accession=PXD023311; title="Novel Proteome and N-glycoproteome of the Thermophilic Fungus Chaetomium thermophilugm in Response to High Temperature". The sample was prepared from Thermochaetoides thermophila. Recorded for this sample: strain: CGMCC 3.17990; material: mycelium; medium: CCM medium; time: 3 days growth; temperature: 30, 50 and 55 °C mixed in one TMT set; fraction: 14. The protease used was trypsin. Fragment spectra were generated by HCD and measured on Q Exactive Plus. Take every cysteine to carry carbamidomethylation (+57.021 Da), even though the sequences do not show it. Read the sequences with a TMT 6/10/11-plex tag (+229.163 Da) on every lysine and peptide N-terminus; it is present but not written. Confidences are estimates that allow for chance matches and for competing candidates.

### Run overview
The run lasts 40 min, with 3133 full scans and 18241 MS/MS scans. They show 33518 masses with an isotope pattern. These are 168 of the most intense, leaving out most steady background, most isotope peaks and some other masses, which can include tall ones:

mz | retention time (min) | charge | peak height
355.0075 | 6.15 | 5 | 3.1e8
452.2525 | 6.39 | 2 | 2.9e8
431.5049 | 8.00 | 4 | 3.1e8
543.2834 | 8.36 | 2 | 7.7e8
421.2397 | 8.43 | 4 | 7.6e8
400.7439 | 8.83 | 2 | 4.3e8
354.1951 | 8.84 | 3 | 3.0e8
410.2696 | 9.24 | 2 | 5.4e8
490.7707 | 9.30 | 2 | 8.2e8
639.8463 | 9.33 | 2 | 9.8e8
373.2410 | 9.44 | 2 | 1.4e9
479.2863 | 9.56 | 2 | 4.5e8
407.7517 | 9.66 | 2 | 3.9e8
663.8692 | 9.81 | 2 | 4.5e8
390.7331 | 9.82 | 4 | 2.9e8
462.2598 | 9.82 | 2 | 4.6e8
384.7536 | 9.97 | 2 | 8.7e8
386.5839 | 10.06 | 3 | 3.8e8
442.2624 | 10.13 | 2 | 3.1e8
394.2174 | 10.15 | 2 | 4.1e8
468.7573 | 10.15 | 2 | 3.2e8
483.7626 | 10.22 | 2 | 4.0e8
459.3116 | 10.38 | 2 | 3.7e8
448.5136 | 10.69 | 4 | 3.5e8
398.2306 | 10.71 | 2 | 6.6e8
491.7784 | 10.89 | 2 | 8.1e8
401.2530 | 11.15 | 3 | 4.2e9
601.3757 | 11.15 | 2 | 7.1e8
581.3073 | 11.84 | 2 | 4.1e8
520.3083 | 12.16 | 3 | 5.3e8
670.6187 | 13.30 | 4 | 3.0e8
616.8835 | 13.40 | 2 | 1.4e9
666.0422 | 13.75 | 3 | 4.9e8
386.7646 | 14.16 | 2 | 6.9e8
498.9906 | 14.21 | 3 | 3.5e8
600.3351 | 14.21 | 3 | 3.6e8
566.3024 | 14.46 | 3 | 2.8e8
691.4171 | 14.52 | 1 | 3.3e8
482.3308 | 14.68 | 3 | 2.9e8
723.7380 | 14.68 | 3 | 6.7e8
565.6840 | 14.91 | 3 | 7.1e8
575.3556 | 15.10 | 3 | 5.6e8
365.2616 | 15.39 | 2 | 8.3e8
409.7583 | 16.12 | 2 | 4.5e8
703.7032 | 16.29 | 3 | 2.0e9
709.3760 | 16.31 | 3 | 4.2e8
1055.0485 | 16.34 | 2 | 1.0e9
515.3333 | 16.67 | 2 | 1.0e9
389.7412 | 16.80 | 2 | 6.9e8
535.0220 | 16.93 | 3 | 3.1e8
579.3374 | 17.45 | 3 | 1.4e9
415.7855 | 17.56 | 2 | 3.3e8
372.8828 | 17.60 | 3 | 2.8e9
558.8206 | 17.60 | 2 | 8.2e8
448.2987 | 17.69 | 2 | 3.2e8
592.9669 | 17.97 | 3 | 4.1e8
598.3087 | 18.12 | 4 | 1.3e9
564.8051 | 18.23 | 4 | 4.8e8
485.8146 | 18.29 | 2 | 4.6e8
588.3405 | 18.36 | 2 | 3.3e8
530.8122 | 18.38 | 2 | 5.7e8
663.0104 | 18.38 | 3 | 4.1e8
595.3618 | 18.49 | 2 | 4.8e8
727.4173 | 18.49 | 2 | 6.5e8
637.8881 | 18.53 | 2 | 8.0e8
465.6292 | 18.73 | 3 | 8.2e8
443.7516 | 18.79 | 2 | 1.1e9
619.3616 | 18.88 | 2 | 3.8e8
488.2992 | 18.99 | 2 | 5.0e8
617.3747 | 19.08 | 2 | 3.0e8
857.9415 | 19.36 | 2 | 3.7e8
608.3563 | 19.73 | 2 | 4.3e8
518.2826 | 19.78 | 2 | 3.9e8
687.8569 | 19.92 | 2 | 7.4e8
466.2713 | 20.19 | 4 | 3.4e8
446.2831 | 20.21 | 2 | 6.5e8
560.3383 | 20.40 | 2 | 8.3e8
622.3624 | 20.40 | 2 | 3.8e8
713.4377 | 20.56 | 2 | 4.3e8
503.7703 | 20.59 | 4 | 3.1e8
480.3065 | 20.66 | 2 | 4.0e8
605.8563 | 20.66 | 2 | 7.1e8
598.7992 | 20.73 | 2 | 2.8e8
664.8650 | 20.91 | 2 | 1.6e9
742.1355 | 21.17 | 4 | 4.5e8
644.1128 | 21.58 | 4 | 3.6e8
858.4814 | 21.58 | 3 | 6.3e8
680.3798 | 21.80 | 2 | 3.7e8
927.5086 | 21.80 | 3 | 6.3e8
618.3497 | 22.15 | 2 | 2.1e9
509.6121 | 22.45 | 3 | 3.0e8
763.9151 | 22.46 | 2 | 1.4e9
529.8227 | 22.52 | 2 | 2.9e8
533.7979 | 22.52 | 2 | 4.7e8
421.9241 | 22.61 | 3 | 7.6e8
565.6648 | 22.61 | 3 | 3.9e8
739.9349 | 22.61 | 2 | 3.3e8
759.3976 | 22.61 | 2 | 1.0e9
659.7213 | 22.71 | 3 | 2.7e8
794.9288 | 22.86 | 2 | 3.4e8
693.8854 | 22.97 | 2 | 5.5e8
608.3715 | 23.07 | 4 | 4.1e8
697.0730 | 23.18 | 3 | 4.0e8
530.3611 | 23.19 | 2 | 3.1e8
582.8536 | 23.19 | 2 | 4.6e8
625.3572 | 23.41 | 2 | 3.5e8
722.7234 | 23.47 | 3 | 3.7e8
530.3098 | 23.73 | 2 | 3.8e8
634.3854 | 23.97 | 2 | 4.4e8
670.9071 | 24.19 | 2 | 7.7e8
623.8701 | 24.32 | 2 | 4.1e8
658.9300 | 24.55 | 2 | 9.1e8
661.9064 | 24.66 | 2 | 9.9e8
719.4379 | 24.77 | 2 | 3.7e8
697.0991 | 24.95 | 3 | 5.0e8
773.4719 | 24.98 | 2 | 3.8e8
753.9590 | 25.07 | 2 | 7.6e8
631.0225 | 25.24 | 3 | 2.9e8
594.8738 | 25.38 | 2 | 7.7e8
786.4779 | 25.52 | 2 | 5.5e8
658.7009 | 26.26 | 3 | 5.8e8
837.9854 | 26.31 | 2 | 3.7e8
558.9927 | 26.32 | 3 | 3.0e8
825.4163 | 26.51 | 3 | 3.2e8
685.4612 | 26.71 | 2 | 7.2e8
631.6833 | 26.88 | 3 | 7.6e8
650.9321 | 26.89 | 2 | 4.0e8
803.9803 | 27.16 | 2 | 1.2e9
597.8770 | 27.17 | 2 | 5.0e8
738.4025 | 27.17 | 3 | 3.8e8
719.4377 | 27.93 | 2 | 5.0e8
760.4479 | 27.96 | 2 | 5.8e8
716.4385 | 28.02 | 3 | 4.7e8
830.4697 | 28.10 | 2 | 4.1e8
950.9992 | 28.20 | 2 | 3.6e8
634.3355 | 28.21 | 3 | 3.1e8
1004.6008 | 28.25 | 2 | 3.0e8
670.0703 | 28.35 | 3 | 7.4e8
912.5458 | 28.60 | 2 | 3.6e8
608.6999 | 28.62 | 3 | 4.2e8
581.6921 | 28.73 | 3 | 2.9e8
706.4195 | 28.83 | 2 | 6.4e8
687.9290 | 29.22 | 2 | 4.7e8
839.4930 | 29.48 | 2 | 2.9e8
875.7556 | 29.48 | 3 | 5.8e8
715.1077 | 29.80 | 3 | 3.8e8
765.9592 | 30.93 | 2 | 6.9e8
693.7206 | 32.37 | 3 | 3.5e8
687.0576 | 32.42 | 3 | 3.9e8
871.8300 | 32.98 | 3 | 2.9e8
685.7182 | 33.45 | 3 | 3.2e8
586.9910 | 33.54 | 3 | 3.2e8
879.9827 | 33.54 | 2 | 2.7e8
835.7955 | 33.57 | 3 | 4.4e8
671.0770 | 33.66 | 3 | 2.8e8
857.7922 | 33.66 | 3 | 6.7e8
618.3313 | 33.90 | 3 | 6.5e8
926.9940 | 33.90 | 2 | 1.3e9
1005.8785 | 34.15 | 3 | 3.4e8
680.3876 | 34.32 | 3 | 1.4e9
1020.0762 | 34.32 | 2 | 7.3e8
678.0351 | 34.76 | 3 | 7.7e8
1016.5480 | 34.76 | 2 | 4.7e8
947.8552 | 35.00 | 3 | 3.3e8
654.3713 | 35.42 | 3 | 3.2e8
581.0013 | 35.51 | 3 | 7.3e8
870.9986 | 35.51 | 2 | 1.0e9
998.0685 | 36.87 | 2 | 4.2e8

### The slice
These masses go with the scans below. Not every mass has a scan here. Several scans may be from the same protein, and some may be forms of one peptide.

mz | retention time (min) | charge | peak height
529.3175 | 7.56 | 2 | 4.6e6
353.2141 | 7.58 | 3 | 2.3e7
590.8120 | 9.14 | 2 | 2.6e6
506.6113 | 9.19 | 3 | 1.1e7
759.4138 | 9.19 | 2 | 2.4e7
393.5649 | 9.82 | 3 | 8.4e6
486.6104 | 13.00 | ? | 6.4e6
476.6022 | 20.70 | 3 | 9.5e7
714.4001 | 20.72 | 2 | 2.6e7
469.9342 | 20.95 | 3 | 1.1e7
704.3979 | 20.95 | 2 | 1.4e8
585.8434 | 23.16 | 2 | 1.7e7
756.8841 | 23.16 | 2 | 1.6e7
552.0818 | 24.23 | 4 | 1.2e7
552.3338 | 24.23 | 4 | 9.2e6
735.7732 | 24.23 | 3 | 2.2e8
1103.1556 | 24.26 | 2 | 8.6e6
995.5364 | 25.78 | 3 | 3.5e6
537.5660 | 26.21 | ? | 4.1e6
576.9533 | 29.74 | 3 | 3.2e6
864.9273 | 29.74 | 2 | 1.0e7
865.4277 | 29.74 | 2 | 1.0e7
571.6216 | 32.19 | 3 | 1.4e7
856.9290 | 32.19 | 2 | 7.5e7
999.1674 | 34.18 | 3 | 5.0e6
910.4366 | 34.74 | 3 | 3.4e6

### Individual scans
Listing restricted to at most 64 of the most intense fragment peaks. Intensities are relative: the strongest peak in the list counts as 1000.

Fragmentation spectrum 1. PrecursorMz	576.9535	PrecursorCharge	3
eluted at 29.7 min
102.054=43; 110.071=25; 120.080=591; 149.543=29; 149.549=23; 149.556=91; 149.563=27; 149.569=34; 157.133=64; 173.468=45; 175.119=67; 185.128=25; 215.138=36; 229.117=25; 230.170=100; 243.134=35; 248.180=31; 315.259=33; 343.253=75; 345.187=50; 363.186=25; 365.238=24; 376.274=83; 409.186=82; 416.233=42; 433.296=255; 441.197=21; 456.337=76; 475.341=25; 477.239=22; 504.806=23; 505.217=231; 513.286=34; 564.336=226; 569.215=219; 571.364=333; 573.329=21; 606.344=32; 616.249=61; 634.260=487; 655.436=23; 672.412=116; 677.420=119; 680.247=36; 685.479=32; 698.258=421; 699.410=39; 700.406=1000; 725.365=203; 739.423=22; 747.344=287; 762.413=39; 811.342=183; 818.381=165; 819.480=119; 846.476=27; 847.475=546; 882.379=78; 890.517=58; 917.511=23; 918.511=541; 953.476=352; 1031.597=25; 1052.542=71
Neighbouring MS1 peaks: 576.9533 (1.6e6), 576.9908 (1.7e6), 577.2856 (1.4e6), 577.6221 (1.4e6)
Peptide call: ILDEFAIECSM[Oxidation]R, high, 99%
Source protein: Metalloendopeptidase-like protein (CTHT_0036690, G0S7K9, Chaetomium thermophilum)
Fragment assignments: 102.054 Imm-E, 120.080 Imm-F, 157.133 internal AI-CO, 175.119 y1, 185.128 internal AI, 215.138 internal IE-CO, 229.117 internal LD, 230.170 whole tag, 243.134 internal IE, 315.259 a1, 343.253 b1, 345.187 y3-CH4SO, 409.186 y3, 456.337 b2, 505.217 y4-CH4SO, 569.215 y4, 571.364 b3, 634.260 y5-CH4SO, 672.412 a4, 680.247 y5-H2O, 698.258 y5, 700.406 b4, 747.344 y6-CH4SO, 811.342 y6, 818.381 y7-CH4SO, 819.480 a5, 847.475 b5, 882.379 y7, 890.517 a6, 918.511 b6, 1031.597 b7

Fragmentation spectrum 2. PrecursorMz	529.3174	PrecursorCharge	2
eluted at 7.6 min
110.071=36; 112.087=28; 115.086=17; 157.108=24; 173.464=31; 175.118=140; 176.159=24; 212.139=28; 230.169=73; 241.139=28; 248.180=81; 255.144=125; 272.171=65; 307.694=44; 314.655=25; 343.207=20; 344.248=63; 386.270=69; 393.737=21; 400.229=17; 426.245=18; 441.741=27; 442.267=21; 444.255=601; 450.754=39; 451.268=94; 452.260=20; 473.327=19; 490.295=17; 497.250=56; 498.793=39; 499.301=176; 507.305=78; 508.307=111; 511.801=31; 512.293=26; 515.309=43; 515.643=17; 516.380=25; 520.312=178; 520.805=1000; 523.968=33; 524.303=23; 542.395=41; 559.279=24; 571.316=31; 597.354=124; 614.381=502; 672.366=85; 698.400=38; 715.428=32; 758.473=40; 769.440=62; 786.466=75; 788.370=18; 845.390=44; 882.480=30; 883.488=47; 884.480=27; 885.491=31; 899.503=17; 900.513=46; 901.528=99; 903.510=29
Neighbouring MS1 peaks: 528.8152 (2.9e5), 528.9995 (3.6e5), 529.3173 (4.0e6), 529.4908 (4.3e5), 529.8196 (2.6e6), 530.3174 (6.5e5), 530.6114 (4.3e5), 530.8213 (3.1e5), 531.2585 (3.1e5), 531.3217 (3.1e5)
Peptide call: RLDTAPR, high, 99%
Source protein: Copper transport protein (CTHT_0056700, G0SCC2, Chaetomium thermophilum)
Fragment assignments: 112.087 Imm-R-NH3, 157.108 y1-H2O, 175.118 y1, 230.169 whole tag, 255.144 y2-NH3, 272.171 y2, 343.207 y3, 386.270 b1, 393.737 b5++, 426.245 y4-H2O, 442.267 b6++, 444.255 y4, 520.312 prec-H2O++, 520.805 prec-NH3++, 559.279 y5, 597.354 b3-NH3, 614.381 b3, 672.366 y6, 698.400 b4-NH3, 715.428 b4, 758.473 a5, 769.440 b5-NH3, 786.466 b5

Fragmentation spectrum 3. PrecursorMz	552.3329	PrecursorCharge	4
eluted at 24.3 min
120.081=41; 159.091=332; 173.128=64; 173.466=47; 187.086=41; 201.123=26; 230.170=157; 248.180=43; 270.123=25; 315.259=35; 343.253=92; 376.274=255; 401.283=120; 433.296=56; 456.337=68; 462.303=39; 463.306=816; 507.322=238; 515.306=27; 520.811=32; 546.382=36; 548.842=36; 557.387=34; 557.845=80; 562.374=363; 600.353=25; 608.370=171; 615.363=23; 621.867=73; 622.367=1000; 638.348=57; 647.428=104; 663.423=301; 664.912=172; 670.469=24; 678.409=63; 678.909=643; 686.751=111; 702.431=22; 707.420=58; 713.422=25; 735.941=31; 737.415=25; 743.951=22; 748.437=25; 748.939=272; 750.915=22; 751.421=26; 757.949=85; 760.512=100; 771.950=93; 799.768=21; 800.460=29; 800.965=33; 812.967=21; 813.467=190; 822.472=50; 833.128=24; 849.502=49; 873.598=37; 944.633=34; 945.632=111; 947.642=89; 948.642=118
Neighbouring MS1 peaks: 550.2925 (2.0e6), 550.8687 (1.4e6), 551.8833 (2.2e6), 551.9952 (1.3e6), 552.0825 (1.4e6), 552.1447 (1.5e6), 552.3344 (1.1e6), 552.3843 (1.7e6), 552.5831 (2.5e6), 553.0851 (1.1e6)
Peptide call: TLKPDTEIWTVSK with an M+1 precursor, high, 98%
Source protein: Carbon-sulfur lyase-like protein (CTHT_0051380, G0SDD3, Chaetomium thermophilum)
Fragment assignments: 159.091 Imm-W, 173.128 internal TV-CO, 201.123 internal TV, 230.170 whole tag, 376.274 y1, 401.283 b3++, 463.306 y2, 507.322 b5++, 548.842 b6-H2O++, 557.845 b6++, 562.374 y3, 622.367 b7++, 663.423 y4, 678.909 b8++, 771.950 b9++, 813.467 b10-H2O++, 822.472 b10++, 849.502 y5

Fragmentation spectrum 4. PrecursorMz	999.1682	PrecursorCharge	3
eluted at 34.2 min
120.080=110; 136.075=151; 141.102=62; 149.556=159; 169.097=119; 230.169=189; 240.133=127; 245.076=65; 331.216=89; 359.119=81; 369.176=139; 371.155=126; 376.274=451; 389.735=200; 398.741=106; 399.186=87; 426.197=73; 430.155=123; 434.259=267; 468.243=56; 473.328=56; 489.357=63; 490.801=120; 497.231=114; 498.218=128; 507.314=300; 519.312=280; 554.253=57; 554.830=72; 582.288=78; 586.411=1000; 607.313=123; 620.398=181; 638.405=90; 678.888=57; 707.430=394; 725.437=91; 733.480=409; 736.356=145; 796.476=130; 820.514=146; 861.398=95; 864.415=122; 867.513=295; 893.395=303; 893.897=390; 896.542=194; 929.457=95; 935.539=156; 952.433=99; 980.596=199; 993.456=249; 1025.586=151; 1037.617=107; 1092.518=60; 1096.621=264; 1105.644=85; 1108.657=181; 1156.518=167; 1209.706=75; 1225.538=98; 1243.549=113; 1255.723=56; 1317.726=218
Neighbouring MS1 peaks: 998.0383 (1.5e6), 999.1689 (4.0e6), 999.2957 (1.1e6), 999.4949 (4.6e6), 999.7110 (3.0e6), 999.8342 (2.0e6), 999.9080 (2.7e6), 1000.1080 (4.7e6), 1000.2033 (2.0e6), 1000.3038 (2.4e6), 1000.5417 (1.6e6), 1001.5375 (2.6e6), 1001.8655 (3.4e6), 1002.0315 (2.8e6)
Peptide call: M[Oxidation]MVEQEYSIDENAIAEYFPLK with an M+1 precursor, low, 55%; or MM[Oxidation]VEQEYSIDENAIAEYFPLK with an M+1 precursor, low, 45%
The peaks do not settle the modification site.
Source protein: Metalloendopeptidase-like protein (CTHT_0036690, G0S7K9, Chaetomium thermophilum)
Fragment assignments (best match): 120.080 Imm-F, 136.075 Imm-Y, 230.169 whole tag, 359.119 internal DEN, 376.274 y1, 430.155 internal DENA, 489.357 y2, 586.411 y3, 607.313 b3, 733.480 y4, 736.356 b4, 864.415 b5, 896.542 y5, 929.457 b6-CH4SO, 993.456 b6, 1025.586 y6, 1092.518 b7-CH4SO, 1096.621 y7, 1156.518 b7, 1209.706 y8, 1225.538 b8-H2O, 1243.549 b8

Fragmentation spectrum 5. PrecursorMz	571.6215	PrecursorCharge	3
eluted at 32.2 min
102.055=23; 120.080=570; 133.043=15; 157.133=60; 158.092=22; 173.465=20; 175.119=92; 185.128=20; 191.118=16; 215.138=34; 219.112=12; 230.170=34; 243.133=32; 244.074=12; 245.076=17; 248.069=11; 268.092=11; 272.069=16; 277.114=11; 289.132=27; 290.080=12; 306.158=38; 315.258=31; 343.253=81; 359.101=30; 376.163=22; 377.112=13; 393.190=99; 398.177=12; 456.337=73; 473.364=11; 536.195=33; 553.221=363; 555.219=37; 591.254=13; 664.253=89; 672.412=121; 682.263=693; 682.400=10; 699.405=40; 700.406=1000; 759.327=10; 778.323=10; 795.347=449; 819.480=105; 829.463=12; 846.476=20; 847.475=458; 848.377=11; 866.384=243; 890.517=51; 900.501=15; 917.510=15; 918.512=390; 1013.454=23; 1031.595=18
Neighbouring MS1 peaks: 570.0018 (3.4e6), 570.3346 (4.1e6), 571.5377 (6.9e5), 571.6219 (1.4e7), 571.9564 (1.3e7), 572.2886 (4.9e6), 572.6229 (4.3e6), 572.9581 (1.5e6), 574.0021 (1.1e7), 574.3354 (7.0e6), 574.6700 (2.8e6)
Relative to scan 1, this peptide measures about 16.00 Da lighter. Recurring here: that scan's b1, b2, b4, b5, b6, b7 and y1. Moved by the same mass: scan 1's y3 to 393.190, y4 to 553.221, y5 to 682.263, y6 to 795.347, y7 to 866.384.
Peptide call: ILDEFAIECSMR, high, 99%
Source protein: Metalloendopeptidase-like protein (CTHT_0036690, G0S7K9, Chaetomium thermophilum)
Fragment assignments: 102.055 Imm-E, 120.080 Imm-F, 133.043 Imm-C(cam), 157.133 internal AI-CO, 158.092 y1-NH3, 175.119 y1, 185.128 internal AI, 191.118 internal FA-CO, 215.138 internal IE-CO, 219.112 internal FA, 230.170 whole tag, 243.133 internal IE, 245.076 internal DE, 248.069 internal CS, 272.069 internal EC-H2O, 277.114 y4++, 289.132 y2-NH3, 290.080 internal EC, 306.158 y2, 315.258 a1, 343.253 b1, 359.101 internal ECS-H2O, 376.163 y3-NH3, 377.112 internal ECS, 393.190 y3, 398.177 y6++, 456.337 b2, 536.195 y4-NH3, 553.221 y4, 664.253 y5-H2O, 672.412 a4, 682.263 y5, 682.400 b4-H2O, 700.406 b4, 778.323 y6-NH3, 795.347 y6, 819.480 a5, 829.463 b5-H2O, 847.475 b5, 848.377 y7-H2O, 866.384 y7, 890.517 a6, 900.501 b6-H2O, 918.512 b6, 1013.454 y8, 1031.595 b7

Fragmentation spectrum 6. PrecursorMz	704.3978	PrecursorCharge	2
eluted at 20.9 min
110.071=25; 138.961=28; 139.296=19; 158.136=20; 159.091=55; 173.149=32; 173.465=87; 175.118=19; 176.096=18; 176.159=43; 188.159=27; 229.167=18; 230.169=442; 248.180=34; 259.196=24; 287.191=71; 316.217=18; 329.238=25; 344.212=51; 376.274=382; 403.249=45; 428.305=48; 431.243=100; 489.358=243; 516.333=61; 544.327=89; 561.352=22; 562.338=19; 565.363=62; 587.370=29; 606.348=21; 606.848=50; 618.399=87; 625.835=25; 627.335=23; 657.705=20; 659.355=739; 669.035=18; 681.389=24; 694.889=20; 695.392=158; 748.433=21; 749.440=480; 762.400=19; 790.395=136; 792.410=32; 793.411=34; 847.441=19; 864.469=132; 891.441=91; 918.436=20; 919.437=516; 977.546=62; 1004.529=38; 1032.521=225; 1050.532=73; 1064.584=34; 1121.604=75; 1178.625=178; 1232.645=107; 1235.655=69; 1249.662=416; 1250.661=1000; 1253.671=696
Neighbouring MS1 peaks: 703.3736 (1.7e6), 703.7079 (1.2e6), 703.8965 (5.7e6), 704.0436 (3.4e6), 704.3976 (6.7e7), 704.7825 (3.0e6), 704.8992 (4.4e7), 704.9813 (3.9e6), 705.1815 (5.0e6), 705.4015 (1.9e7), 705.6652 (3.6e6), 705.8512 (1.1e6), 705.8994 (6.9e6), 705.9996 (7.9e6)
Peptide call: GGSLDMEIK, high, 99%
Source protein: Carbon-sulfur lyase-like protein (CTHT_0051380, G0SDD3, Chaetomium thermophilum)
Fragment assignments: 230.169 whole tag, 259.196 a1, 287.191 b1, 316.217 a2, 344.212 b2, 376.274 y1, 403.249 a3, 431.243 b3, 489.358 y2, 516.333 a4, 544.327 b4, 618.399 y3, 659.355 b5, 695.392 prec-H2O++, 749.440 y4, 762.400 a6, 790.395 b6, 847.441 y5-NH3, 864.469 y5, 891.441 a7, 919.437 b7, 977.546 y6, 1004.529 a8, 1032.521 b8, 1064.584 y7, 1121.604 y8

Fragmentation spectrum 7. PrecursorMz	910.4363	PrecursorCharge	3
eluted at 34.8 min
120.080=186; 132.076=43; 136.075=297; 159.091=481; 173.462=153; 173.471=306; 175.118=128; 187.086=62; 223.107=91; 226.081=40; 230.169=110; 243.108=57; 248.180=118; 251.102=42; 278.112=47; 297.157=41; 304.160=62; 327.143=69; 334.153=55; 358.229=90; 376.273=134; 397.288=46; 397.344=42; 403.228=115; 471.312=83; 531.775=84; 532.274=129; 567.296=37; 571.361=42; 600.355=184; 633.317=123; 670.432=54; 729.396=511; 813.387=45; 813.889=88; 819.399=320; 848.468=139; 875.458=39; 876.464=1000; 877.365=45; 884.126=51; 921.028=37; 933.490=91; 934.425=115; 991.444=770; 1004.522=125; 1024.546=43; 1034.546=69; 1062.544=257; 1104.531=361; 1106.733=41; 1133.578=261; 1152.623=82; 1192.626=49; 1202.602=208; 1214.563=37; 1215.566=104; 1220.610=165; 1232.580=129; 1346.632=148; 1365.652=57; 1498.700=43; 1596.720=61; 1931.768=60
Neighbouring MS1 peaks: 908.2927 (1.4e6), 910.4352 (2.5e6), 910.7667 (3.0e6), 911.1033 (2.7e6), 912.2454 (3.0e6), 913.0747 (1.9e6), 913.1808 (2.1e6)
Peptide call: QLEEFWASYNQLGDWTEVER, high, 99%
Source protein: Protein phosphatase 1 regulatory subunit 7 (CTHT_0056940, G0SCE6, Chaetomium thermophilum)
Fragment assignments: 120.080 Imm-F, 136.075 Imm-Y, 159.091 Imm-W, 175.118 y1, 223.107 internal SY-CO, 230.169 whole tag, 243.108 internal NQ, 251.102 internal SY, 278.112 internal YN, 304.160 y2, 334.153 internal FW, 358.229 b1, 403.228 y3, 471.312 b2, 532.274 y4, 600.355 b3, 633.317 y5, 729.396 b4, 819.399 y6, 848.468 a5, 876.464 b5, 934.425 y7, 991.444 y8, 1034.546 a6, 1062.544 b6, 1104.531 y9, 1133.578 b7, 1202.602 b8-H2O, 1214.563 y10-H2O, 1215.566 y10-NH3, 1220.610 b8, 1232.580 y10, 1346.632 y11, 1365.652 b9-H2O, 1596.720 y13

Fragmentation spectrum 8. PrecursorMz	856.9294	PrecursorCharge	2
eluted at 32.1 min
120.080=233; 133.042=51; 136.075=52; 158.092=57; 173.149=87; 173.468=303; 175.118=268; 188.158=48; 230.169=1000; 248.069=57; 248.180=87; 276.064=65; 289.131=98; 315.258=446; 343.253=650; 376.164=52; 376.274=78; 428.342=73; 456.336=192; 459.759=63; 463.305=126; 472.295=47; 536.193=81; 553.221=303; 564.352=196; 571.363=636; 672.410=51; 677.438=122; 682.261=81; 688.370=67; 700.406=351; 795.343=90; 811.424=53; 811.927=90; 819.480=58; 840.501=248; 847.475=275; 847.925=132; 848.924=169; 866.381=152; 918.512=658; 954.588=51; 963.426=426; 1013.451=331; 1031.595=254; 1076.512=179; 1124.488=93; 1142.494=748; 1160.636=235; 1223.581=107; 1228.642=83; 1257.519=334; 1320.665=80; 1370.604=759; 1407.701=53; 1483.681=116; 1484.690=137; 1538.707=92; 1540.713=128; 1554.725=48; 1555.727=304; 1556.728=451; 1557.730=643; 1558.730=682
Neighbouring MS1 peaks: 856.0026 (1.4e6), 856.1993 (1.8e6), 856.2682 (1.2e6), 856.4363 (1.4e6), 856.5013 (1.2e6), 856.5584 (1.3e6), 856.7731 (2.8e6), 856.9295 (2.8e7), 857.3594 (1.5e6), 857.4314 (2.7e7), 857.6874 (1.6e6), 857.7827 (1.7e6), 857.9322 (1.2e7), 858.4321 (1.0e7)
Same neutral mass as scan 5, in a different charge state and at about the same time. Shared peaks include that scan's b6, b7, y1, y4, y5, y6, y7 and y8.
Peptide call: ILDEFAIECSMR, high, 99%
Source protein: Metalloendopeptidase-like protein (CTHT_0036690, G0S7K9, Chaetomium thermophilum)
Fragment assignments: 120.080 Imm-F, 133.042 Imm-C(cam), 158.092 y1-NH3, 175.118 y1, 230.169 whole tag, 248.069 internal CS, 289.131 y2-NH3, 315.258 a1, 343.253 b1, 376.164 y3-NH3, 428.342 a2, 456.336 b2, 536.193 y4-NH3, 553.221 y4, 571.363 b3, 672.410 a4, 682.261 y5, 700.406 b4, 795.343 y6, 819.480 a5, 847.475 b5, 847.925 prec-H2O++, 866.381 y7, 918.512 b6, 1013.451 y8, 1031.595 b7, 1124.488 y9-H2O, 1142.494 y9, 1160.636 b8, 1257.519 y10, 1320.665 b9, 1370.604 y11, 1407.701 b10

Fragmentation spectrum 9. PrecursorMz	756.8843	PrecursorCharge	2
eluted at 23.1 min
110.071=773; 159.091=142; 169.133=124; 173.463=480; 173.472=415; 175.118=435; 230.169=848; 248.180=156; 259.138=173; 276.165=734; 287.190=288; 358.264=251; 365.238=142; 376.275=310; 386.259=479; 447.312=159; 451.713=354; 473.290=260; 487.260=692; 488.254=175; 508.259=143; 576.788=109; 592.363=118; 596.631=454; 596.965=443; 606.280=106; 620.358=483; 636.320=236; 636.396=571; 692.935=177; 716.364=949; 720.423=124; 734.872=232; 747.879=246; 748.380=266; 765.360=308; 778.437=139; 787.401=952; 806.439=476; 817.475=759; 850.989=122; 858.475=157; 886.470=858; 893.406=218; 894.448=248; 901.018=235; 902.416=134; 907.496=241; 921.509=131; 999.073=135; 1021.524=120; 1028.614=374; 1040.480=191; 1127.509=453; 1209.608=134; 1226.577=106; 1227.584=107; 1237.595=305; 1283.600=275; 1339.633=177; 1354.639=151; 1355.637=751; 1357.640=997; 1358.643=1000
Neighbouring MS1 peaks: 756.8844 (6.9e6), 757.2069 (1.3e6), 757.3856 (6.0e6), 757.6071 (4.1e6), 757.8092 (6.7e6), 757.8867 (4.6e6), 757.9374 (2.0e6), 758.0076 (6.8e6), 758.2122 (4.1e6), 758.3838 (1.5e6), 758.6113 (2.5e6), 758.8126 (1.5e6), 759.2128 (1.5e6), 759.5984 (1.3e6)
Peptide call: GVSFWTNSETR, high, 99%
Source protein: Dolichyl-phosphate-mannose--protein mannosyltransferase (CTHT_0059600, G0SET1, Chaetomium thermophilum)
Fragment assignments: 159.091 Imm-W, 175.118 y1, 230.169 whole tag, 259.138 y2-NH3, 276.165 y2, 287.190 b1, 358.264 a2, 386.259 b2, 473.290 b3, 592.363 a4, 606.280 y5, 620.358 b4, 747.879 prec-H2O++, 748.380 prec-H2O++ iso1, 778.437 a5, 806.439 b5, 893.406 y7, 1021.524 b7, 1040.480 y8, 1127.509 y9, 1209.608 a9, 1226.577 y10, 1227.584 y10 iso1, 1237.595 b9

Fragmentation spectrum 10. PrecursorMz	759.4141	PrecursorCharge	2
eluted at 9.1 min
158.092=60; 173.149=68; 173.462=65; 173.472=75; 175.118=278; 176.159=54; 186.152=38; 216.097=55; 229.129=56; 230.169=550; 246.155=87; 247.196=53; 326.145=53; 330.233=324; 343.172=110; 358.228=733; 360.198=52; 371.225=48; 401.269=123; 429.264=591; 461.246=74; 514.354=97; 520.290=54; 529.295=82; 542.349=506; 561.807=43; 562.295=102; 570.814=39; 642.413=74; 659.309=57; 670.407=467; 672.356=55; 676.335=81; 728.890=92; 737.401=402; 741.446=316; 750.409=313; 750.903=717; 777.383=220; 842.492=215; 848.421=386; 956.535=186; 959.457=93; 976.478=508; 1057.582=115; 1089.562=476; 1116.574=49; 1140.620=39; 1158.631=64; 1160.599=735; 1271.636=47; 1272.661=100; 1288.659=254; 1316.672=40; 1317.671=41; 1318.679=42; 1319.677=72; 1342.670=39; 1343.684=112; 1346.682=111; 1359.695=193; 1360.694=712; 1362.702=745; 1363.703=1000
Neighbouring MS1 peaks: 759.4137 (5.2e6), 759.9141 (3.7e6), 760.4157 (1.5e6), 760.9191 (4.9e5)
Peptide call: QALQATNTTNAR, high, 99%
Source protein: Mitochondrial import inner membrane translocase subunit (CTHT_0023740, G0S516, Chaetomium thermophilum)
Fragment assignments: 158.092 y1-NH3, 175.118 y1, 216.097 internal TN, 229.129 y2-NH3, 230.169 whole tag, 246.155 y2, 330.233 a1, 343.172 y3-NH3, 358.228 b1, 360.198 y3, 401.269 a2, 429.264 b2, 461.246 y4, 514.354 a3, 542.349 b3, 562.295 y5, 642.413 a4, 659.309 y6-NH3, 670.407 b4, 676.335 y6, 741.446 b5, 750.409 prec-H2O++, 750.903 prec-NH3++, 777.383 y7, 842.492 b6, 848.421 y8, 956.535 b7, 959.457 y9-NH3, 976.478 y9, 1057.582 b8, 1089.562 y10, 1140.620 b9-H2O, 1158.631 b9, 1160.599 y11, 1272.661 b10

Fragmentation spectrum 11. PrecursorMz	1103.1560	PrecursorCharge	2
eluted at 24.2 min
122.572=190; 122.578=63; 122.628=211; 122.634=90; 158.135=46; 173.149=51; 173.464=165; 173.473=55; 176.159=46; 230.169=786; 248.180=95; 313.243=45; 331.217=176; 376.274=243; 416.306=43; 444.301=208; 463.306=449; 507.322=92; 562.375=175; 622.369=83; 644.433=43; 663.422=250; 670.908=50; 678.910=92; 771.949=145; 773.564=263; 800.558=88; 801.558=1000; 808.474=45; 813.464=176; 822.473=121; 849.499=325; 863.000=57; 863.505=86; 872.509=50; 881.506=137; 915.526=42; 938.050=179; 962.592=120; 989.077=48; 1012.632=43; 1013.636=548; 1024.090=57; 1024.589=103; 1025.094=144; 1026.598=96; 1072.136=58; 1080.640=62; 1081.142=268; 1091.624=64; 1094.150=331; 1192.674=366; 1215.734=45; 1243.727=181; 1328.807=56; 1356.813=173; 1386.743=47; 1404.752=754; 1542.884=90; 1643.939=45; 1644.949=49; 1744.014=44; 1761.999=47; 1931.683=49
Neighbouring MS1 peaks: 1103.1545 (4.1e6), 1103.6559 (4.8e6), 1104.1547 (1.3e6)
Peptide call: TLKPDTEIWTVSK, high, 99%
Source protein: Carbon-sulfur lyase-like protein (CTHT_0051380, G0SDD3, Chaetomium thermophilum)
Fragment assignments: 230.169 whole tag, 331.217 b1, 376.274 y1, 416.306 a2, 444.301 b2, 463.306 y2, 562.375 y3, 622.369 b7++, 663.422 y4, 678.910 b8++, 771.949 b9++, 773.564 a3, 801.558 b3, 813.464 b10-H2O++, 822.473 b10++, 849.499 y5, 863.000 b11-H2O++, 863.505 b11-H2O++ iso1, 872.509 y11-H2O++, 881.506 y11++, 915.526 b12++, 938.050 y12++, 962.592 y6, 1013.636 b5, 1091.624 y7, 1094.150 prec-H2O++, 1192.674 y8, 1215.734 a7, 1243.727 b7, 1328.807 a8, 1356.813 b8, 1386.743 y10-H2O, 1404.752 y10, 1542.884 b9, 1643.939 b10, 1644.949 b10 iso1, 1744.014 y11-H2O, 1761.999 y11

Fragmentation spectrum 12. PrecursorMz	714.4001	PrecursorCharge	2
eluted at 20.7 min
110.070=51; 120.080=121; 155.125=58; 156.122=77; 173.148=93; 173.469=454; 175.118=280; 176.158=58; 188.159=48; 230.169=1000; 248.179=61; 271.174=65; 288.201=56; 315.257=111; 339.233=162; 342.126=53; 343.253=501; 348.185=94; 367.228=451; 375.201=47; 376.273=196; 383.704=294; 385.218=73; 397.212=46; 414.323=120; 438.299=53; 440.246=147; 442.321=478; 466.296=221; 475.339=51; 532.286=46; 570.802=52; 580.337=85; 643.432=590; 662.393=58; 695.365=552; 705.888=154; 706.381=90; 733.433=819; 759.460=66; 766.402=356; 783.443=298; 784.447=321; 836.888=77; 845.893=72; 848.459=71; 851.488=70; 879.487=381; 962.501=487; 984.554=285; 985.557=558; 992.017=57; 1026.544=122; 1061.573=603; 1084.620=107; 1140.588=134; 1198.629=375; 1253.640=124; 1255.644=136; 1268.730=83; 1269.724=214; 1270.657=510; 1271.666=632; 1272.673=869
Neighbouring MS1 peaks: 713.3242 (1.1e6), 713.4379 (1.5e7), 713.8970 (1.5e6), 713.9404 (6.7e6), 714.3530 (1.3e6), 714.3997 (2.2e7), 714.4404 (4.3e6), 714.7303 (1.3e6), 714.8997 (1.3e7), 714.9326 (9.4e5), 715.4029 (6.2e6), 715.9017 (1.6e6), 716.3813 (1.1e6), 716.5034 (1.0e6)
Peptide call: HVNDALFNLR, high, 99%
Source protein: Metalloendopeptidase-like protein (CTHT_0036690, G0S7K9, Chaetomium thermophilum)
Fragment assignments: 110.070 Imm-H, 120.080 Imm-F, 175.118 y1, 230.169 whole tag, 271.174 y2-NH3, 288.201 y2, 339.233 a1, 367.228 b1, 375.201 internal LFN, 383.704 b5++, 385.218 y3-NH3, 438.299 a2, 440.246 b6++, 466.296 b2, 532.286 y4-NH3, 570.802 b8++, 580.337 b3, 662.393 y5, 695.365 b4, 705.888 prec-NH3++, 733.433 y6, 766.402 b5, 848.459 y7, 851.488 a6, 879.487 b6, 962.501 y8, 1026.544 b7, 1061.573 y9, 1140.588 b8

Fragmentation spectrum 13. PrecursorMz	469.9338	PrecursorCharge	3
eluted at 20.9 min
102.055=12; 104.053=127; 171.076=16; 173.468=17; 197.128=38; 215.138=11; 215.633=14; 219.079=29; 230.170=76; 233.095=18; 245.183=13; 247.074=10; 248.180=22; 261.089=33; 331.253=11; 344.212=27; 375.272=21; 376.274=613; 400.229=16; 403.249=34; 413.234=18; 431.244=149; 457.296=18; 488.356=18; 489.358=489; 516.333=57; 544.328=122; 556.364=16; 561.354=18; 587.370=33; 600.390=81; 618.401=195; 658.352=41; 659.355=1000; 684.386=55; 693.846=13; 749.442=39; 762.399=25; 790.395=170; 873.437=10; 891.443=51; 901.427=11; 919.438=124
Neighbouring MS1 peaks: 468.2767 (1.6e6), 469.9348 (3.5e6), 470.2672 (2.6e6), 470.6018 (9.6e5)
The same neutral mass as scan 6, at another charge and at about the same time. Shared peaks include scan 6's b4, b5, b6, b7, y1, y2, y3 and y4.
Peptide call: GGSLDMEIK, high, 99%
Source protein: Carbon-sulfur lyase-like protein (CTHT_0051380, G0SDD3, Chaetomium thermophilum)
Fragment assignments: 102.055 Imm-E, 104.053 Imm-M, 219.079 internal DM-CO, 230.170 whole tag, 233.095 internal ME-CO, 245.183 y2++, 247.074 internal DM, 261.089 internal ME, 344.212 b2, 376.274 y1, 403.249 a3, 413.234 b3-H2O, 431.244 b3, 489.358 y2, 516.333 a4, 544.328 b4, 600.390 y3-H2O, 618.401 y3, 659.355 b5, 749.442 y4, 762.399 a6, 790.395 b6, 891.443 a7, 901.427 b7-H2O, 919.438 b7

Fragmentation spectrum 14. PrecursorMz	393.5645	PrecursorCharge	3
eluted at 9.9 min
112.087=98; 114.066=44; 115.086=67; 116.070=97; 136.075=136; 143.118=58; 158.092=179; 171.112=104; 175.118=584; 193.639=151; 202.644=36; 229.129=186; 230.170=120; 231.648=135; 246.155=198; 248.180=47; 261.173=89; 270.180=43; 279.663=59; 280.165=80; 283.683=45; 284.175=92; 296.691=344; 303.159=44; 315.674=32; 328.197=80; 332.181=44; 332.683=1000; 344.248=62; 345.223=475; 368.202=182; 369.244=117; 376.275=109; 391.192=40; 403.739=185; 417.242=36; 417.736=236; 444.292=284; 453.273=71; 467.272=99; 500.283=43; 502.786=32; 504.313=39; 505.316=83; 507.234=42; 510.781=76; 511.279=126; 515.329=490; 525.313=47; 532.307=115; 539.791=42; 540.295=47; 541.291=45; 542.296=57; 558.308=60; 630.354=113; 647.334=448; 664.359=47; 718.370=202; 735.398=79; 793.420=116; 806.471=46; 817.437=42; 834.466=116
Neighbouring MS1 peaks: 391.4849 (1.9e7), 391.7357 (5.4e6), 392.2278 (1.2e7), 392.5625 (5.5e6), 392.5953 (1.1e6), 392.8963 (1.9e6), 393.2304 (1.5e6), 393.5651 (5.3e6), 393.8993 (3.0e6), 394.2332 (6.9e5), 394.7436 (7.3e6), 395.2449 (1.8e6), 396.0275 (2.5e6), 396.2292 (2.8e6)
Peptide call: RYDAVVAR, high, 99%
Source protein: Copper transport protein (CTHT_0056700, G0SCC2, Chaetomium thermophilum)
Fragment assignments: 112.087 Imm-R-NH3, 136.075 Imm-Y, 143.118 internal AV-CO, 158.092 y1-NH3, 171.112 internal AV, 175.118 y1, 193.639 b1++, 229.129 y2-NH3, 230.170 whole tag, 246.155 y2, 270.180 internal AVV, 328.197 y3-NH3, 332.683 b3++, 345.223 y3, 368.202 b4++, 417.736 b5++, 444.292 y4, 467.272 b6++, 502.786 b7++, 515.329 y5, 532.307 b2-NH3, 630.354 y6, 647.334 b3-NH3, 664.359 b3, 718.370 b4-NH3, 735.398 b4, 793.420 y7, 806.471 a5, 817.437 b5-NH3, 834.466 b5

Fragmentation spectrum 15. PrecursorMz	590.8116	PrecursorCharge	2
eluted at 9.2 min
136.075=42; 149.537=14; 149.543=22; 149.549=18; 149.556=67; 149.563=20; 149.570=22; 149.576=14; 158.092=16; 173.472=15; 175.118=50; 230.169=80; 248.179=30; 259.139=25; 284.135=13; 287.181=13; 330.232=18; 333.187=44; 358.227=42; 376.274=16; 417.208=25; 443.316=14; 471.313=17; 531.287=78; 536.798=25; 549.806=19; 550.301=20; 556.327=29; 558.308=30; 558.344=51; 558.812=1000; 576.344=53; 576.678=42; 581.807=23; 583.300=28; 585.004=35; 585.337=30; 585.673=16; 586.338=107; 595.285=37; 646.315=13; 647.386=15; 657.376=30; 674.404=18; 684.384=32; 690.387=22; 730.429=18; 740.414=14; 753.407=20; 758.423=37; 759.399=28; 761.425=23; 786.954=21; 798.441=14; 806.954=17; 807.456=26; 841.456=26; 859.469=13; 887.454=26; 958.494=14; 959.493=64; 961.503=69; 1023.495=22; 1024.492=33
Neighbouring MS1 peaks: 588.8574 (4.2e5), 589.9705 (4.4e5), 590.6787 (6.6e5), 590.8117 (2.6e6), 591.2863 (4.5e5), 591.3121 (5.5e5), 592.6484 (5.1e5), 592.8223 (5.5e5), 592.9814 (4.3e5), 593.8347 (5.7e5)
Peptide call: QIDATM[Oxidation]TR, high, 99%
Source protein: Protein phosphatase 1 regulatory subunit 7 (CTHT_0056940, G0SCE6, Chaetomium thermophilum)
Fragment assignments: 158.092 y1-NH3, 175.118 y1, 230.169 whole tag, 259.139 y2-NH3, 330.232 a1, 358.227 b1, 443.316 a2, 471.313 b2, 531.287 y5-CH4SO, 558.344 a3, 558.812 prec-CH4SO++, 581.807 prec-H2O++, 586.338 b3, 595.285 y5, 646.315 y6-CH4SO, 657.376 b4, 730.429 a5, 740.414 b5-H2O, 758.423 b5, 759.399 y7-CH4SO, 841.456 b6-CH4SO, 887.454 b6-H2O

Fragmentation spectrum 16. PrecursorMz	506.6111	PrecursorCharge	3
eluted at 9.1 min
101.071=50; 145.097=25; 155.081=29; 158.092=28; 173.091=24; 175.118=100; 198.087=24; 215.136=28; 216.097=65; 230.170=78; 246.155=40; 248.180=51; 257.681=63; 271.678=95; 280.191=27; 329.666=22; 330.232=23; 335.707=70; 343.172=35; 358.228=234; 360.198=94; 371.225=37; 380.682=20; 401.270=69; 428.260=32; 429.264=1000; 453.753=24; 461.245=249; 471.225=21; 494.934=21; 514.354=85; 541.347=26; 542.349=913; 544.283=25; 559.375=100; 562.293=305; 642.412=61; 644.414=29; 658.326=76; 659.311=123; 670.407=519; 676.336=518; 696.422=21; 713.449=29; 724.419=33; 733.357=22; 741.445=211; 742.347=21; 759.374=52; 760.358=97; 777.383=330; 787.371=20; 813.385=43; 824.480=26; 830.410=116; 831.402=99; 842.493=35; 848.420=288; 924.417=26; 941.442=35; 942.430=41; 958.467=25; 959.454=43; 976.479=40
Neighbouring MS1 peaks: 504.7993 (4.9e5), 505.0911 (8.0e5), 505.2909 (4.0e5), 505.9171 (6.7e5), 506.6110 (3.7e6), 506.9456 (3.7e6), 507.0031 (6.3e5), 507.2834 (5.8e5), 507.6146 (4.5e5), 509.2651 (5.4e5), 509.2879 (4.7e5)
The same neutral mass as scan 10, in a different charge state and at about the same time. Recurring here: that scan's y2, y3, y4, y5, y6, y7, y8 and y9.
Peptide call: QALQATNTTNAR, high, 99%
Source protein: Mitochondrial import inner membrane translocase subunit (CTHT_0023740, G0S516, Chaetomium thermophilum)
Fragment assignments: 101.071 Imm-Q, 145.097 internal AT-CO, 155.081 internal AT-H2O, 158.092 y1-NH3, 173.091 internal AT, 175.118 y1, 198.087 internal TN-H2O, 216.097 internal TN, 230.170 whole tag, 246.155 y2, 329.666 y6-H2O++, 330.232 a1, 343.172 y3-NH3, 358.228 b1, 360.198 y3, 380.682 y7-NH3++, 401.270 a2, 429.264 b2, 461.245 y4, 514.354 a3, 542.349 b3, 544.283 y5-H2O, 562.293 y5, 642.412 a4, 658.326 y6-H2O, 659.311 y6-NH3, 670.407 b4, 676.336 y6, 713.449 a5, 724.419 b5-NH3, 741.445 b5, 759.374 y7-H2O, 760.358 y7-NH3, 777.383 y7, 824.480 b6-H2O, 830.410 y8-H2O, 842.493 b6, 848.420 y8, 958.467 y9-H2O, 959.454 y9-NH3, 976.479 y9

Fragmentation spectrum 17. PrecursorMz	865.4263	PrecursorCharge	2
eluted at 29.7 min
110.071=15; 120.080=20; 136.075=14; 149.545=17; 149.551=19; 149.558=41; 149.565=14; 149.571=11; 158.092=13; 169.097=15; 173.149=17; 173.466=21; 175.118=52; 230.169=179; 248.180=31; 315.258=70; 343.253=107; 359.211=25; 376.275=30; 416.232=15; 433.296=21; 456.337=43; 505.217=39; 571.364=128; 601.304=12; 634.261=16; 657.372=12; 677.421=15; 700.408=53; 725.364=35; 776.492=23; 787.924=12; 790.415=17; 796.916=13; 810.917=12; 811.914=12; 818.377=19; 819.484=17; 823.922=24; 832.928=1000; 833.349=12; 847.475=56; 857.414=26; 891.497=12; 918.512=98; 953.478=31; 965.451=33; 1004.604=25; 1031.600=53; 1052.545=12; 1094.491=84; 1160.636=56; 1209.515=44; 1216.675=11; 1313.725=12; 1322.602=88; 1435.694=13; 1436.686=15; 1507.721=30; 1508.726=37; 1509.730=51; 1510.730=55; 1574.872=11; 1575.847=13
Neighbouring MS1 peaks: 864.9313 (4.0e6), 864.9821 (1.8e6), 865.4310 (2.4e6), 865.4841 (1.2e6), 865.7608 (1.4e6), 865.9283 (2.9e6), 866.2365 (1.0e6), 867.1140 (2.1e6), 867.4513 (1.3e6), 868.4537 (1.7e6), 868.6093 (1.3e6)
Peptide call: ILDEFAIECSM[Oxidation]R with an M+1 precursor, high, 99%
Source protein: Metalloendopeptidase-like protein (CTHT_0036690, G0S7K9, Chaetomium thermophilum)
Fragment assignments: 120.080 Imm-F, 158.092 y1-NH3, 175.118 y1, 230.169 whole tag, 315.258 a1, 343.253 b1, 456.337 b2, 505.217 y4-CH4SO, 571.364 b3, 634.261 y5-CH4SO, 700.408 b4, 818.377 y7-CH4SO, 819.484 a5, 832.928 prec-CH4SO++, 847.475 b5, 918.512 b6, 965.451 y8-CH4SO, 1031.600 b7, 1094.491 y9-CH4SO, 1160.636 b8, 1209.515 y10-CH4SO, 1322.602 y11-CH4SO

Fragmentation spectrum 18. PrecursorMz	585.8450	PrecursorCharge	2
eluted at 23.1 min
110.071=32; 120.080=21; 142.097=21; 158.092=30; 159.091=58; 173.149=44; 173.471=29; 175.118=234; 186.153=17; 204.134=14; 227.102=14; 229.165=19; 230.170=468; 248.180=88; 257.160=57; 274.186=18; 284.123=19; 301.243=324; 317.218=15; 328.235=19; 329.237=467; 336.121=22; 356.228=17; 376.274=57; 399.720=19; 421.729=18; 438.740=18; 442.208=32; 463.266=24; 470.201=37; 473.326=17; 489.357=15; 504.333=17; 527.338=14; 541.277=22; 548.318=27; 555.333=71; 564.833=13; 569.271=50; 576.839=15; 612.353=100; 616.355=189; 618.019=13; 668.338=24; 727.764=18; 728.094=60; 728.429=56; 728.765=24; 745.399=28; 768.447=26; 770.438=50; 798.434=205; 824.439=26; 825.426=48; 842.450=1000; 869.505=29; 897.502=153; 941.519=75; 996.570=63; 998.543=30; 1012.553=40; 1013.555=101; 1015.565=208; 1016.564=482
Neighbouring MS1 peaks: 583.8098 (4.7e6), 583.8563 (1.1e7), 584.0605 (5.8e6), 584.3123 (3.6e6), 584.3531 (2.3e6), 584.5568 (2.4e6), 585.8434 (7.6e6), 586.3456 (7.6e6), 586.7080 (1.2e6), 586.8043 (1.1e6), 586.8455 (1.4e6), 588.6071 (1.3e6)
Peptide call: VPEGWVVR, high, 99%
Source protein: WW domain-containing protein (CTHT_0008600, G0S036, Chaetomium thermophilum)
Fragment assignments: 158.092 y1-NH3, 159.091 Imm-W, 175.118 y1, 227.102 internal PE, 230.170 whole tag, 257.160 y2-NH3, 274.186 y2, 284.123 internal PEG, 301.243 a1, 329.237 b1, 356.228 y3-NH3, 421.729 y7++, 470.201 internal PEGW, 527.338 a3, 555.333 b3, 569.271 internal PEGWV, 576.839 prec-H2O++, 612.353 b4, 616.355 y5, 668.338 internal PEGWVV, 745.399 y6, 770.438 a5, 798.434 b5, 824.439 y7-H2O, 825.426 y7-NH3, 842.450 y7, 869.505 a6, 897.502 b6, 996.570 b7

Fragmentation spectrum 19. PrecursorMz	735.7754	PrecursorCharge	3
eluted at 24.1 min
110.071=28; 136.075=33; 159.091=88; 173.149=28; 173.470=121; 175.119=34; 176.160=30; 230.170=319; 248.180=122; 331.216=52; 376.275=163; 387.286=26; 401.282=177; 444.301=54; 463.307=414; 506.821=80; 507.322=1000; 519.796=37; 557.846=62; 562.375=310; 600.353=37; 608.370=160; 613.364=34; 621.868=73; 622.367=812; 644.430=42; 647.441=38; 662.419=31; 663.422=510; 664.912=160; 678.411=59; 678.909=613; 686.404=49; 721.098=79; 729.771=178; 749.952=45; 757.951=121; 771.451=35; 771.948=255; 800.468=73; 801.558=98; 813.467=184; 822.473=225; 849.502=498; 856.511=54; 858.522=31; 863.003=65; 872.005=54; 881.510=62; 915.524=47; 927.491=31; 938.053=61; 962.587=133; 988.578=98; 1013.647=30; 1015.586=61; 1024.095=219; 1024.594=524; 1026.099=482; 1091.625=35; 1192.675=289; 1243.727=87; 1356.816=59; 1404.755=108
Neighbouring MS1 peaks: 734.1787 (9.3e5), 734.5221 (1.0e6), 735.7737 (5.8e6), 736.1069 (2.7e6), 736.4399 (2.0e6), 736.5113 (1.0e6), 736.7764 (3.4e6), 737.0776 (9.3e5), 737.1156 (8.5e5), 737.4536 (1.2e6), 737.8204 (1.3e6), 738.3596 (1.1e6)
The same neutral mass as scan 11, at another charge and at about the same time. Recurring here: that scan's y4, y5, y6, y7, y8, y10, y11++ and y12++.
Peptide call: TLKPDTEIWTVSK, high, 99%
Source protein: Carbon-sulfur lyase-like protein (CTHT_0051380, G0SDD3, Chaetomium thermophilum)
Fragment assignments: 159.091 Imm-W, 230.170 whole tag, 331.216 b1, 376.275 y1, 401.282 b3++, 444.301 b2, 463.307 y2, 507.322 b5++, 557.846 b6++, 562.375 y3, 613.364 b7-H2O++, 622.367 b7++, 663.422 y4, 678.909 b8++, 729.771 prec-H2O+++, 771.948 b9++, 801.558 b3, 813.467 b10-H2O++, 822.473 b10++, 849.502 y5, 863.003 b11-H2O++, 872.005 b11++, 881.510 y11++, 915.524 b12++, 938.053 y12++, 962.587 y6, 1013.647 b5, 1091.625 y7, 1192.675 y8, 1243.727 b7, 1356.816 b8, 1404.755 y10

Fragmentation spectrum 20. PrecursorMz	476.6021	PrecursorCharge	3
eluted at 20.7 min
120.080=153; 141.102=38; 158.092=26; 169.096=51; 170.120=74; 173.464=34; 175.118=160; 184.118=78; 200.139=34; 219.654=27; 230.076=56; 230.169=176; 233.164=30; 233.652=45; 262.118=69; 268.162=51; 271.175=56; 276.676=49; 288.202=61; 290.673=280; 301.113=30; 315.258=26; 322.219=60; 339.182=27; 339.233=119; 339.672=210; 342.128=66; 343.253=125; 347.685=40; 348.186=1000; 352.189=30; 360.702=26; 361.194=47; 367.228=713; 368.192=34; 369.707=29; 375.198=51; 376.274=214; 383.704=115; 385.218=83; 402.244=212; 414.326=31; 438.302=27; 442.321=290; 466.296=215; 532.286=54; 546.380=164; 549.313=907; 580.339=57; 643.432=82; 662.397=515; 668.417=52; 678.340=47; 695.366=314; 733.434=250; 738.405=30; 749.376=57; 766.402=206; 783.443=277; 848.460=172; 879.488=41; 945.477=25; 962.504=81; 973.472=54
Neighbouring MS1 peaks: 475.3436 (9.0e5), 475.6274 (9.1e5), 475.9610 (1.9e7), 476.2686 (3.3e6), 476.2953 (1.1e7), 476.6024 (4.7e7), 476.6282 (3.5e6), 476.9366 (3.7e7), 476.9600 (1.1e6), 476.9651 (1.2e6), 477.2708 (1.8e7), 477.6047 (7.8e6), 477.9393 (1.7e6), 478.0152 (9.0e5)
The same neutral mass as scan 12, in a different charge state and at about the same time. The peaks in common include that scan's b5++, b6, y1, y2, y5, y6, y7 and y8.
Peptide call: HVNDALFNLR, high, 99%
Source protein: Metalloendopeptidase-like protein (CTHT_0036690, G0S7K9, Chaetomium thermophilum)
Fragment assignments: 120.080 Imm-F, 158.092 y1-NH3, 175.118 y1, 184.118 b1++, 230.076 internal ND, 230.169 whole tag, 233.652 b2++, 262.118 internal FN, 271.175 y2-NH3, 288.202 y2, 290.673 b3++, 301.113 internal NDA, 339.182 b4-H2O++, 339.233 a1, 339.672 b4-NH3++, 348.186 b4++, 367.228 b1, 375.198 internal LFN, 383.704 b5++, 385.218 y3-NH3, 402.244 y3, 438.302 a2, 466.296 b2, 532.286 y4-NH3, 549.313 y4, 580.339 b3, 662.397 y5, 678.340 b4-NH3, 695.366 b4, 733.434 y6, 738.405 a5, 749.376 b5-NH3, 766.402 b5, 848.460 y7, 879.488 b6, 945.477 y8-NH3, 962.504 y8
Probably co-isolated: LVPEDPAVK/3 at m/z 475.96, with 376.274 y1, 442.321 b2, 546.380 y3, 643.432 y4, 668.417 b4, 783.443 b5

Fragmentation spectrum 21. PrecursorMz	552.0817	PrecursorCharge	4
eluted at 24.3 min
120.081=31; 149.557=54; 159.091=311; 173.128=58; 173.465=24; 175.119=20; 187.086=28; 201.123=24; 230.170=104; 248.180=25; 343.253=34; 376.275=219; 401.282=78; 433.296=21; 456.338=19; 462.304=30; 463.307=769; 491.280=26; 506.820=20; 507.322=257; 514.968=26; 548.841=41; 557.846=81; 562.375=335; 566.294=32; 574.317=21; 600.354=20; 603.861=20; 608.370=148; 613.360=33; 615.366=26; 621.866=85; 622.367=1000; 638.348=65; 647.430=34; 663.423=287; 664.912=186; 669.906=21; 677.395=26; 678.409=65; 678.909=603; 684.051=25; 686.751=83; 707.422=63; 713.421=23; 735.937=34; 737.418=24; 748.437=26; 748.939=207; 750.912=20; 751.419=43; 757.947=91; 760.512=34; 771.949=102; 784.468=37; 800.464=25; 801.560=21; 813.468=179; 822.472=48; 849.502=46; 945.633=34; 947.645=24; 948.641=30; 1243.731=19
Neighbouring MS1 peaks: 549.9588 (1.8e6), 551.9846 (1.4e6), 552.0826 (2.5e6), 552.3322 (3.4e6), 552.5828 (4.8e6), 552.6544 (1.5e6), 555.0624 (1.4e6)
Same neutral mass as scan 11, at another charge and at about the same time. Shared peaks include that scan's b8++, b9++, b10++, y1, y2, y3, y4 and y5.
Peptide call: TLKPDTEIWTVSK, high, 99%
Source protein: Carbon-sulfur lyase-like protein (CTHT_0051380, G0SDD3, Chaetomium thermophilum)
Fragment assignments: 159.091 Imm-W, 173.128 internal TV-CO, 201.123 internal TV, 230.170 whole tag, 376.275 y1, 401.282 b3++, 463.307 y2, 507.322 b5++, 548.841 b6-H2O++, 557.846 b6++, 562.375 y3, 613.360 b7-H2O++, 622.367 b7++, 663.423 y4, 669.906 b8-H2O++, 678.909 b8++, 771.949 b9++, 801.560 b3, 813.468 b10-H2O++, 822.472 b10++, 849.502 y5, 1243.731 b7

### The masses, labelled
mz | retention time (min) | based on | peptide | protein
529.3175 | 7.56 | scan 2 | RLDTAPR | Copper transport protein (G0SCC2)
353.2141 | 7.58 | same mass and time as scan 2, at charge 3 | RLDTAPR | Copper transport protein (G0SCC2)
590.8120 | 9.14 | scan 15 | QIDATM[Oxidation]TR | Protein phosphatase 1 regulatory subunit 7 (G0SCE6)
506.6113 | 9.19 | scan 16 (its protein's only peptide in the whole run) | QALQATNTTNAR | Mitochondrial import inner membrane translocase subunit (G0S516) (rests on one peptide)
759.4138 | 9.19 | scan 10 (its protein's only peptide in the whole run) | QALQATNTTNAR | Mitochondrial import inner membrane translocase subunit (G0S516) (rests on one peptide)
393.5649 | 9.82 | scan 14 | RYDAVVAR | Copper transport protein (G0SCC2)
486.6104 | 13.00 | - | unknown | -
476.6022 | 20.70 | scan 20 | HVNDALFNLR | Metalloendopeptidase-like protein (G0S7K9)
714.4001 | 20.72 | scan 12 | HVNDALFNLR | Metalloendopeptidase-like protein (G0S7K9)
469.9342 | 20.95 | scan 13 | GGSLDMEIK | Carbon-sulfur lyase-like protein (G0SDD3)
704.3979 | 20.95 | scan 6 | GGSLDMEIK | Carbon-sulfur lyase-like protein (G0SDD3)
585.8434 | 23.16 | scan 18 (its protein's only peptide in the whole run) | VPEGWVVR | WW domain-containing protein (G0S036) (rests on one peptide)
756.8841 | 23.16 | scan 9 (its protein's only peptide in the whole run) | GVSFWTNSETR | Dolichyl-phosphate-mannose--protein mannosyltransferase (G0SET1) (rests on one peptide)
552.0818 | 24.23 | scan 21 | TLKPDTEIWTVSK | Carbon-sulfur lyase-like protein (G0SDD3)
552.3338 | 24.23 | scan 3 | TLKPDTEIWTVSK with an M+1 precursor | Carbon-sulfur lyase-like protein (G0SDD3)
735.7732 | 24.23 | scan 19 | TLKPDTEIWTVSK | Carbon-sulfur lyase-like protein (G0SDD3)
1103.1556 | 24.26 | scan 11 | TLKPDTEIWTVSK | Carbon-sulfur lyase-like protein (G0SDD3)
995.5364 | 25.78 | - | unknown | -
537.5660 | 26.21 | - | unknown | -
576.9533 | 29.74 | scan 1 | ILDEFAIECSM[Oxidation]R | Metalloendopeptidase-like protein (G0S7K9)
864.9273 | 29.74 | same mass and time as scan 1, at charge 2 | ILDEFAIECSM[Oxidation]R | Metalloendopeptidase-like protein (G0S7K9)
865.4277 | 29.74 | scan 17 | ILDEFAIECSM[Oxidation]R with an M+1 precursor | Metalloendopeptidase-like protein (G0S7K9)
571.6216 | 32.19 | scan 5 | ILDEFAIECSMR | Metalloendopeptidase-like protein (G0S7K9)
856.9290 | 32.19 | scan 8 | ILDEFAIECSMR | Metalloendopeptidase-like protein (G0S7K9)
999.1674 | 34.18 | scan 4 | M[Oxidation]MVEQEYSIDENAIAEYFPLK with an M+1 precursor (site uncertain) | Metalloendopeptidase-like protein (G0S7K9)
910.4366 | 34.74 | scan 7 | QLEEFWASYNQLGDWTEVER | Protein phosphatase 1 regulatory subunit 7 (G0SCE6)

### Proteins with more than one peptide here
- Scans 1, 4, 5, 8, 12, 17 and 20: 3 peptides of Metalloendopeptidase-like protein (CTHT_0036690, G0S7K9, Chaetomium thermophilum). These scans cover residues 97-108, 359-379 and 575-584 of its 722 residues.
- Scans 2 and 14: 2 peptides of Copper transport protein (CTHT_0056700, G0SCC2, Chaetomium thermophilum). These scans cover residues 81-95 of its 162 residues.
- Scans 3, 6, 11, 13, 19 and 21: 2 peptides of Carbon-sulfur lyase-like protein (CTHT_0051380, G0SDD3, Chaetomium thermophilum). These scans cover residues 97-105 and 107-119 of its 136 residues.
- Scans 7 and 15: 2 peptides of Protein phosphatase 1 regulatory subunit 7 (CTHT_0056940, G0SCE6, Chaetomium thermophilum). These scans cover residues 330-349 and 388-395 of its 397 residues.